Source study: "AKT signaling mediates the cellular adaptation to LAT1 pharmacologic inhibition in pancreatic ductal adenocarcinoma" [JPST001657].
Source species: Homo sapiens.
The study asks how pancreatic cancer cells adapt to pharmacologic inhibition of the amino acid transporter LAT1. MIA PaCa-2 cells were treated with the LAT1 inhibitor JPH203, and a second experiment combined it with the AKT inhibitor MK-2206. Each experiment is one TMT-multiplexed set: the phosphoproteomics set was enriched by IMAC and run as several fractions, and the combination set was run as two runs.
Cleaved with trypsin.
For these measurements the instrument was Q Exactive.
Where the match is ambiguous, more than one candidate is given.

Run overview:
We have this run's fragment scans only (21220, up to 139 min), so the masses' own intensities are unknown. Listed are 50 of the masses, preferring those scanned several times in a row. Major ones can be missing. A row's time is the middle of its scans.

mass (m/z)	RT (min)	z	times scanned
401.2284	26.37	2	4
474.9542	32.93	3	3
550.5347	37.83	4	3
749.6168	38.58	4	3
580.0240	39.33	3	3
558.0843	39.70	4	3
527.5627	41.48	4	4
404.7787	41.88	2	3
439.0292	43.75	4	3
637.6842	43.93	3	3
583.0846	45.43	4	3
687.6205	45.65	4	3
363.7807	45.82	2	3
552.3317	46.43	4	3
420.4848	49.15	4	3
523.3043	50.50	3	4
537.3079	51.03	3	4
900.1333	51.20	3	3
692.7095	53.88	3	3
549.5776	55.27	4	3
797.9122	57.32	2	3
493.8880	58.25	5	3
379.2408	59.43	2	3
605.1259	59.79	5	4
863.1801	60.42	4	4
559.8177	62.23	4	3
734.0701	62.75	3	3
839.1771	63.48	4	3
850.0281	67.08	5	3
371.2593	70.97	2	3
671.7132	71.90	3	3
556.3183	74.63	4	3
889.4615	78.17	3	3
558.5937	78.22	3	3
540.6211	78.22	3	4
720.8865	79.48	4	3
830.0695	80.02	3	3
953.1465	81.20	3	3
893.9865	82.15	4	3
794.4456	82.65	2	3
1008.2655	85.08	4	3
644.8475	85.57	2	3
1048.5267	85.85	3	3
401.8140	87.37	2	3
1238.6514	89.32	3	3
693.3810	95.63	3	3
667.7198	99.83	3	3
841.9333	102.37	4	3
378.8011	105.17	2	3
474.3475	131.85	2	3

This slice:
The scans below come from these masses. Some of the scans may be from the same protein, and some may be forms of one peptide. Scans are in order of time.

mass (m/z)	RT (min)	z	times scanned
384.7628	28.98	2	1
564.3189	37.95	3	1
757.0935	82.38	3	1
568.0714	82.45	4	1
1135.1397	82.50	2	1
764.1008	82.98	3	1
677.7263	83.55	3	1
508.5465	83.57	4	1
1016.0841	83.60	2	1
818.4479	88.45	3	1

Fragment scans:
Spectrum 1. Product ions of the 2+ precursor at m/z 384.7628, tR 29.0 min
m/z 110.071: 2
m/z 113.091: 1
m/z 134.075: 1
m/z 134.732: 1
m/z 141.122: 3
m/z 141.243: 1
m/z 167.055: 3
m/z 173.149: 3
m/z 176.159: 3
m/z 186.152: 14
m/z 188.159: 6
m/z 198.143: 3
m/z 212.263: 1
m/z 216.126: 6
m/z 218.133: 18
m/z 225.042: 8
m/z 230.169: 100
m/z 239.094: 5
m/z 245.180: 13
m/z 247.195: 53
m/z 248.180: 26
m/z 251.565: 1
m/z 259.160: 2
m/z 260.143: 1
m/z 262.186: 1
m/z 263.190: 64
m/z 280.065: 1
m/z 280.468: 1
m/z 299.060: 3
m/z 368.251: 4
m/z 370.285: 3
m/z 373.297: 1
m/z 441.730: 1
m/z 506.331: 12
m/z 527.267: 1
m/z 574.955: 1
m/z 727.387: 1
Ions assigned: no ion series assigned
Sequence: no peptide assigned

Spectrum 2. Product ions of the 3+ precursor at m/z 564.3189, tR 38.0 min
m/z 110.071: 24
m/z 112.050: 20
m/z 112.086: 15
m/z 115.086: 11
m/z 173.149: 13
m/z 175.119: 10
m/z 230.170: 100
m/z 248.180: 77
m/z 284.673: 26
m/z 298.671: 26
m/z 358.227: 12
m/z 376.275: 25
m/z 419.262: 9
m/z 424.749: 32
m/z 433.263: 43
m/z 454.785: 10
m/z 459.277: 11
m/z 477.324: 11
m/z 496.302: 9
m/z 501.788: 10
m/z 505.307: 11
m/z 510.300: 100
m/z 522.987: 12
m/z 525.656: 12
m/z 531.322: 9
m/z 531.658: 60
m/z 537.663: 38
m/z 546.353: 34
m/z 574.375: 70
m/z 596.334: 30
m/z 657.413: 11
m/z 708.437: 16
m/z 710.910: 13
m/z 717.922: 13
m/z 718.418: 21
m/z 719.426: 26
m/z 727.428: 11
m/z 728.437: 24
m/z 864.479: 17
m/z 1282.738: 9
Ions assigned:
  376.275 y_1 +K(+229.16)
  477.324 y_2 +T
  574.375 y_3 +P
  358.227 b_1 +(+229.16)-Q
  459.277 b_2 +T
  596.334 b_3 +H
  298.671 b_3(2+)
  433.263 b_5(2+) +LR
  657.413 y_4-H3PO4
  424.749 b_5-NH3(2+)
  510.300 b_7-H3PO4(2+)
  531.658 p-H3PO4(3+)
  110.071 H immonium
  112.086 R-NH3 immonium
  230.170 intact tag
Sequence: (+229.16)-QTHLRAT(+79.97)PTK(+229.16), 99%

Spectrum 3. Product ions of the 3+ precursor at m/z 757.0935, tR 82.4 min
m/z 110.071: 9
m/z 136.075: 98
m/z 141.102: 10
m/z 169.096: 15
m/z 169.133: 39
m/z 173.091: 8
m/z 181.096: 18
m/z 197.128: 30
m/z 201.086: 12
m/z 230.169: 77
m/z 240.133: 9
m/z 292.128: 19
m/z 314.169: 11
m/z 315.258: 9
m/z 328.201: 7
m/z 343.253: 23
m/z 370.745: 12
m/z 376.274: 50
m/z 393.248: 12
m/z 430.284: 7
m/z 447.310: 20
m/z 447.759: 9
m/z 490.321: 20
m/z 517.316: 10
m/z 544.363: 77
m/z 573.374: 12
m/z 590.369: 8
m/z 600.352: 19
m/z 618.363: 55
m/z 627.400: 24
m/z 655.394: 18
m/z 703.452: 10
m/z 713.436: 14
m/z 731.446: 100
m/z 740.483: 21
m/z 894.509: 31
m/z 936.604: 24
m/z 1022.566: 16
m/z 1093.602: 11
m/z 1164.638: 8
Ions assigned:
  376.274 y_1 +K(+229.16)
  447.310 y_2 +A
  544.363 y_3 +P
  343.253 b_1 +(+229.16)-I
  430.284 b_2 +S
  517.316 b_3 +S
  618.363 b_4 +T
  731.446 b_5 +L
  894.509 b_6 +Y
  1022.566 b_7 +Q
  1093.602 b_8 +A
  1164.638 b_9 +A
  627.400 y_4-H3PO4
  740.483 y_5-H3PO4
  370.745 y_5-H3PO4(2+)
  936.604 y_7-H3PO4
  600.352 b_4-H2O
  713.436 b_5-H2O
  315.258 a_1
  590.369 a_4
  703.452 a_5
  141.102 internal-AP-CO
  169.096 internal-AP
  169.133 internal-PV-CO
  197.128 internal-PV
  240.133 internal-AAP
  292.128 internal-YQ
  136.075 Y immonium
  230.169 intact tag
Sequence: (+229.16)-ISSTLYQAAAPVLT(+79.97)PAK(+229.16), 99%

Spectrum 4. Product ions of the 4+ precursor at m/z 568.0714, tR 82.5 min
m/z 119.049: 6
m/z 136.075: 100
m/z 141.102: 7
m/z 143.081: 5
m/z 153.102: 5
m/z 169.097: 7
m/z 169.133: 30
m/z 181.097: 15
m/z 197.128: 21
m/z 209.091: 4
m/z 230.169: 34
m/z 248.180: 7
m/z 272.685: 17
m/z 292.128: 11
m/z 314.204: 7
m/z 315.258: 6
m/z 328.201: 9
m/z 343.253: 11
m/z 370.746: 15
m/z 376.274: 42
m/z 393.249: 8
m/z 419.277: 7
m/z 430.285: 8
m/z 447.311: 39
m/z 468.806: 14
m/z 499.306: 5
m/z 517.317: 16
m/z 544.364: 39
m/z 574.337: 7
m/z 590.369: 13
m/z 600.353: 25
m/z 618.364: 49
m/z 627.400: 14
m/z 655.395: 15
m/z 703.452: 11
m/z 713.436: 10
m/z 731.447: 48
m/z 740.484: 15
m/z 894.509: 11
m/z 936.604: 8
Same neutral mass as scan 3, in a different charge state and at about the same time. Shared peaks include that scan's b_2, b_3, b_4, b_5, b_6, y_1, y_2 and y_3.
Ions assigned:
  376.274 y_1 +K(+229.16)
  447.311 y_2 +A
  544.364 y_3 +P
  272.685 y_3(2+)
  343.253 b_1 +(+229.16)-I
  430.285 b_2 +S
  517.317 b_3 +S
  618.364 b_4 +T
  731.447 b_5 +L
  894.509 b_6 +Y
  627.400 y_4-H3PO4
  314.204 y_4-H3PO4(2+)
  740.484 y_5-H3PO4
  370.746 y_5-H3PO4(2+)
  936.604 y_7-H3PO4
  468.806 y_7-H3PO4(2+)
  499.306 b_3-H2O
  600.353 b_4-H2O
  713.436 b_5-H2O
  315.258 a_1
  590.369 a_4
  703.452 a_5
  141.102 internal-AP-CO
  143.081 internal-AA
  169.097 internal-AP
  169.133 internal-PV-CO
  197.128 internal-PV
  292.128 internal-YQ
  136.075 Y immonium
  230.169 intact tag
Sequence: (+229.16)-ISSTLYQAAAPVLT(+79.97)PAK(+229.16), 99%

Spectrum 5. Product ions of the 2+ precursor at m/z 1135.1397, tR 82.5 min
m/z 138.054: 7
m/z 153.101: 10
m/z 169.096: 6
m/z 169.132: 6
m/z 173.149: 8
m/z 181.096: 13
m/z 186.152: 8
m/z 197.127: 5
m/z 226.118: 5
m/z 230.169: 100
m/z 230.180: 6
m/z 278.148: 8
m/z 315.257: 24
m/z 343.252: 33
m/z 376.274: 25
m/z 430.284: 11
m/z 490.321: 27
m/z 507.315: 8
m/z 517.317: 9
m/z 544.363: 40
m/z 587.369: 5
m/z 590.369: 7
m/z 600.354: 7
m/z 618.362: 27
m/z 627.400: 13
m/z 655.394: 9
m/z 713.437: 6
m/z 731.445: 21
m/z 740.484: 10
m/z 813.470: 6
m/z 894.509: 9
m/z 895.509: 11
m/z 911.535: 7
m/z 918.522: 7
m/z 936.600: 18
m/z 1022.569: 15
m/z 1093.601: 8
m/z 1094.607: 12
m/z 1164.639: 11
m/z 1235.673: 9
Same neutral mass as scan 3, in a different charge state and at about the same time. Recurring here: that scan's b_4, b_5, b_6, b_7, b_8, b_9, y_1 and y_3.
Ions assigned:
  376.274 y_1 +K(+229.16)
  544.363 y_3 +PA
  343.252 b_1 +(+229.16)-I
  430.284 b_2 +S
  517.317 b_3 +S
  618.362 b_4 +T
  731.445 b_5 +L
  894.509 b_6 +Y
  1022.569 b_7 +Q
  1093.601 b_8 +A
  1164.639 b_9 +A
  1235.673 b_10 +A
  627.400 y_4-H3PO4
  740.484 y_5-H3PO4
  936.600 y_7-H3PO4
  600.354 b_4-H2O
  713.437 b_5-H2O
  315.257 a_1
  590.369 a_4
  169.096 internal-AP
  169.132 internal-PV-CO
  197.127 internal-PV
  230.169 intact tag
Sequence: (+229.16)-ISSTLYQAAAPVLT(+79.97)PAK(+229.16), 99%

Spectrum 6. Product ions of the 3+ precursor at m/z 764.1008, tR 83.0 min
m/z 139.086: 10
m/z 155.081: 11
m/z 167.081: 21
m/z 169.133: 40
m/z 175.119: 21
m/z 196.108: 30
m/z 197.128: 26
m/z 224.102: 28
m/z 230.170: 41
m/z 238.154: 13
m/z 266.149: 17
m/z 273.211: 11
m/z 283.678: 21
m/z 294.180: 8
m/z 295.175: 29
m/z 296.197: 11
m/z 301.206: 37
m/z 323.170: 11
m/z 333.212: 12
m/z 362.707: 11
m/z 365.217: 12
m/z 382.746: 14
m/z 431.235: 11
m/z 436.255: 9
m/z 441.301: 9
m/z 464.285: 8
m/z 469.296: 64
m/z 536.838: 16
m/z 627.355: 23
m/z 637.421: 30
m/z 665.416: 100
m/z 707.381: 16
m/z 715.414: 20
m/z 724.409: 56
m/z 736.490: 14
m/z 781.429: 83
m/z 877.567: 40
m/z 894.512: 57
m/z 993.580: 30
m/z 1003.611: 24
Ions assigned:
  175.119 y_1 +R
  431.235 y_4 +GQA
  627.355 y_6 +PV
  724.409 y_7 +P
  362.707 y_7(2+)
  781.429 y_8 +G
  894.512 y_9 +L
  993.580 y_10 +V
  301.206 b_1 +(+229.16)-A
  469.296 b_3 +PA
  665.416 b_5 +PV
  877.567 b_7 +VL
  707.381 y_7-NH3
  1003.611 b_9-H3PO4
  273.211 a_1
  441.301 a_3
  637.421 a_5
  155.081 internal-GP
  169.133 internal-PV-CO
  197.128 internal-PV
  266.149 internal-PAP
  294.180 internal-PPV
  296.197 internal-PVV
  365.217 internal-PAPV
  464.285 internal-PAPVV
  230.170 intact tag
Sequence: (+229.16)-APAPVVLGS(+79.97)PVVLGPPVGQAR, 99%

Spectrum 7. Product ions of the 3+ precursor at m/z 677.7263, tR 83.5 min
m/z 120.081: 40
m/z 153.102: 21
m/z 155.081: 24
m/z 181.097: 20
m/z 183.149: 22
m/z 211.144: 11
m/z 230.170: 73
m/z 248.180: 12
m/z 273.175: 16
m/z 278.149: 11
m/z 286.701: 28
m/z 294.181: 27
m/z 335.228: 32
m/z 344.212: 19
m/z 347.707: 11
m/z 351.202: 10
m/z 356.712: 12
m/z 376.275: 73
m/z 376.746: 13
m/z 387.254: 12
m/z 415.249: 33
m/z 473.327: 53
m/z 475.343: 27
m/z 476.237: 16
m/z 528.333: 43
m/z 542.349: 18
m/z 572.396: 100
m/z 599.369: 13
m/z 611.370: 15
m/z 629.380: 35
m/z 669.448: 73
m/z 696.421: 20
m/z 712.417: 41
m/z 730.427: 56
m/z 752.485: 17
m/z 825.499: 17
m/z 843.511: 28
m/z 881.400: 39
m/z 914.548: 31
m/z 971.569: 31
Ions assigned:
  376.275 y_1 +K(+229.16)
  475.343 y_2 +V
  572.396 y_3 +P
  286.701 y_3(2+)
  669.448 y_4 +P
  335.228 y_4(2+)
  344.212 b_1 +(+229.16)-N
  415.249 b_2 +A
  528.333 b_3 +L
  629.380 b_4 +T
  730.427 b_5 +T
  843.511 b_6 +L
  914.548 b_7 +A
  971.569 b_8 +G
  752.485 y_5-H3PO4
  376.746 y_5-H3PO4(2+)
  611.370 b_4-H2O
  712.417 b_5-H2O
  825.499 b_6-H2O
  387.254 a_2
  155.081 internal-GP
  183.149 internal-PL-CO
  211.144 internal-PL
  294.181 internal-PPV
  230.170 intact tag
Sequence: (+229.16)-NALTTLAGPLT(+79.97)PPVK(+229.16), 99%

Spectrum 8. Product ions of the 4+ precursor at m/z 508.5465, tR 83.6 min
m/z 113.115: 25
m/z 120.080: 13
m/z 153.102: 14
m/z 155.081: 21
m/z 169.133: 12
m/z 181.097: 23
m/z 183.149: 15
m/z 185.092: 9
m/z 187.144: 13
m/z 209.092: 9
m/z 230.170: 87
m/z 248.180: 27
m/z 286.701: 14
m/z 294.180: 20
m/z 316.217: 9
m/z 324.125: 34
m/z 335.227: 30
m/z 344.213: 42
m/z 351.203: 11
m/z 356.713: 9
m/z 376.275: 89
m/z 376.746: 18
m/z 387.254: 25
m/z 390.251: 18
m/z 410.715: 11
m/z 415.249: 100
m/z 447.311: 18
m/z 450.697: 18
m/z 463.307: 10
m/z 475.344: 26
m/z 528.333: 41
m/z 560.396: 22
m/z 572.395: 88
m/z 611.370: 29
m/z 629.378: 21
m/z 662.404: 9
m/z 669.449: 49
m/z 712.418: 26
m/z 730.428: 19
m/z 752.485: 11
Same neutral mass as scan 7, at another charge and at about the same time. The peaks in common include scan 7's b_4, b_5, y_1, y_2, y_3, y_3(2+), y_4 and y_4(2+).
Ions assigned:
  376.275 y_1 +K(+229.16)
  475.344 y_2 +V
  572.395 y_3 +P
  286.701 y_3(2+)
  669.449 y_4 +P
  335.227 y_4(2+)
  344.213 b_1 +(+229.16)-N
  415.249 b_2 +A
  528.333 b_3 +L
  629.378 b_4 +T
  730.428 b_5 +T
  752.485 y_5-H3PO4
  376.746 y_5-H3PO4(2+)
  611.370 b_4-H2O
  712.418 b_5-H2O
  316.217 a_1
  387.254 a_2
  155.081 internal-GP
  294.180 internal-PPV
  230.170 intact tag
Sequence: (+229.16)-NALTTLAGPLT(+79.97)PPVK(+229.16), 98%

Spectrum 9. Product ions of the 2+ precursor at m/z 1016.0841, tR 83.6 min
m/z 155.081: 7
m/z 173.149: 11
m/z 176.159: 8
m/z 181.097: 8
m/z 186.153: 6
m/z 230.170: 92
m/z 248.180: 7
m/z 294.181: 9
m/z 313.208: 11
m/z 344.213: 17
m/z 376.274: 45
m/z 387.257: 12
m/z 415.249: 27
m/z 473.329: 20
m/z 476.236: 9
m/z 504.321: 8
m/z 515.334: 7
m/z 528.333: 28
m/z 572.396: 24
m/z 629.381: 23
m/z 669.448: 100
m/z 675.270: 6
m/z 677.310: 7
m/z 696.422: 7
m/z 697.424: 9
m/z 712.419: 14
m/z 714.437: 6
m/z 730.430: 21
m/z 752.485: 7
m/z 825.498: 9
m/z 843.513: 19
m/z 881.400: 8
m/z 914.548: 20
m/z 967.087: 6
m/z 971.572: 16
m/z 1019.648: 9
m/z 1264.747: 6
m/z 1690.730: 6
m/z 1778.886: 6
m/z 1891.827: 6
The same neutral mass as scan 8, in a different charge state and at about the same time. Recurring here: scan 8's b_1, b_2, b_3, b_4, b_5, y_1, y_3 and y_4.
Ions assigned:
  376.274 y_1 +K(+229.16)
  572.396 y_3 +PV
  669.448 y_4 +P
  344.213 b_1 +(+229.16)-N
  415.249 b_2 +A
  528.333 b_3 +L
  629.381 b_4 +T
  730.430 b_5 +T
  843.513 b_6 +L
  914.548 b_7 +A
  971.572 b_8 +G
  752.485 y_5-H3PO4
  1019.648 y_8-H3PO4
  712.419 b_5-H2O
  825.498 b_6-H2O
  1264.747 b_11-H3PO4
  387.257 a_2
  967.087 p-H3PO4(2+)
  155.081 internal-GP
  294.181 internal-PPV
  230.170 intact tag
Sequence: (+229.16)-NALTTLAGPLT(+79.97)PPVK(+229.16), 99%

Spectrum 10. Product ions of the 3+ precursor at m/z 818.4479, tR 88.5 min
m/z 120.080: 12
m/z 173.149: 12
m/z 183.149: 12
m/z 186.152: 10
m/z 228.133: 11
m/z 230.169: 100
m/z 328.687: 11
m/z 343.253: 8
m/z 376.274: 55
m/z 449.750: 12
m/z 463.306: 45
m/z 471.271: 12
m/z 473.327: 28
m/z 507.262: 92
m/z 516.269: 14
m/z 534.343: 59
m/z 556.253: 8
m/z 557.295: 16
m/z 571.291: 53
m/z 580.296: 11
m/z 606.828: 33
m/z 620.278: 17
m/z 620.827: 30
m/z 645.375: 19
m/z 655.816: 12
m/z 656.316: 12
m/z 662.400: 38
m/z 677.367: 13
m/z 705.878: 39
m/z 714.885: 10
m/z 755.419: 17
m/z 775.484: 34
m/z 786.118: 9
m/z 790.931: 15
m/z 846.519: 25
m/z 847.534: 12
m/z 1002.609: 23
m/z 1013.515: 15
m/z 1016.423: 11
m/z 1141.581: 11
Ions assigned:
  376.274 y_1 +K(+229.16)
  463.306 y_2 +S
  534.343 y_3 +A
  662.400 y_4 +Q
  775.484 y_5 +L
  846.519 y_6 +A
  1002.609 y_8 +GV
  556.253 b_7(2+)
  620.278 b_8(2+) +Q
  645.375 y_4-NH3
  328.687 b_4-H3PO4(2+)
  449.750 b_6-H3PO4(2+)
  1013.515 b_7-H3PO4
  507.262 b_7-H3PO4(2+)
  1141.581 b_8-H3PO4
  571.291 b_8-H3PO4(2+)
  620.827 b_9-H3PO4(2+)
  677.367 b_10-H3PO4(2+)
  705.878 b_11-H3PO4(2+)
  790.931 b_13-H3PO4(2+)
  228.133 internal-QV
  230.169 intact tag
Sequence: (+229.16)-S(+79.97)NSRLEDQVIGVALQASK(+229.16), 65%; or (+229.16)-SNS(+79.97)RLEDQVIGVALQASK(+229.16), 20%
Positional isomers that this scan does not fully resolve.

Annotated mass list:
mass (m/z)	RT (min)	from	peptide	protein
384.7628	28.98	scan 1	unlabelled	-
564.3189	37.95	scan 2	(+229.16)-QTHLRAT(+79.97)PTK(+229.16)	ZNF574
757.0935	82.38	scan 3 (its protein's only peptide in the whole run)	(+229.16)-ISSTLYQAAAPVLT(+79.97)PAK(+229.16)	KRTCAP2 (rests on one peptide)
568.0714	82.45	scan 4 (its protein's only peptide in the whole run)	(+229.16)-ISSTLYQAAAPVLT(+79.97)PAK(+229.16)	KRTCAP2 (rests on one peptide)
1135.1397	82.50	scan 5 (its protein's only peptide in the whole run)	(+229.16)-ISSTLYQAAAPVLT(+79.97)PAK(+229.16)	KRTCAP2 (rests on one peptide)
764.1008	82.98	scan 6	(+229.16)-APAPVVLGS(+79.97)PVVLGPPVGQAR	ZNF574
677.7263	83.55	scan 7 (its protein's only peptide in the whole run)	(+229.16)-NALTTLAGPLT(+79.97)PPVK(+229.16)	NELFA (rests on one peptide)
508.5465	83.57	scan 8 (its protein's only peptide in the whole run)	(+229.16)-NALTTLAGPLT(+79.97)PPVK(+229.16)	NELFA (rests on one peptide)
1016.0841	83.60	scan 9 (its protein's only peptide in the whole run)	(+229.16)-NALTTLAGPLT(+79.97)PPVK(+229.16)	NELFA (rests on one peptide)
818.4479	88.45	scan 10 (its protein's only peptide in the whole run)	(+229.16)-S(+79.97)NSRLEDQVIGVALQASK(+229.16) (site uncertain)	QSER1 (rests on one peptide)

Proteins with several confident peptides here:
- Scans 2 and 6: 2 peptides of Zinc finger protein 574 (ZNF574, Q6ZN55). These scans cover residues 146-176 of its 896 residues.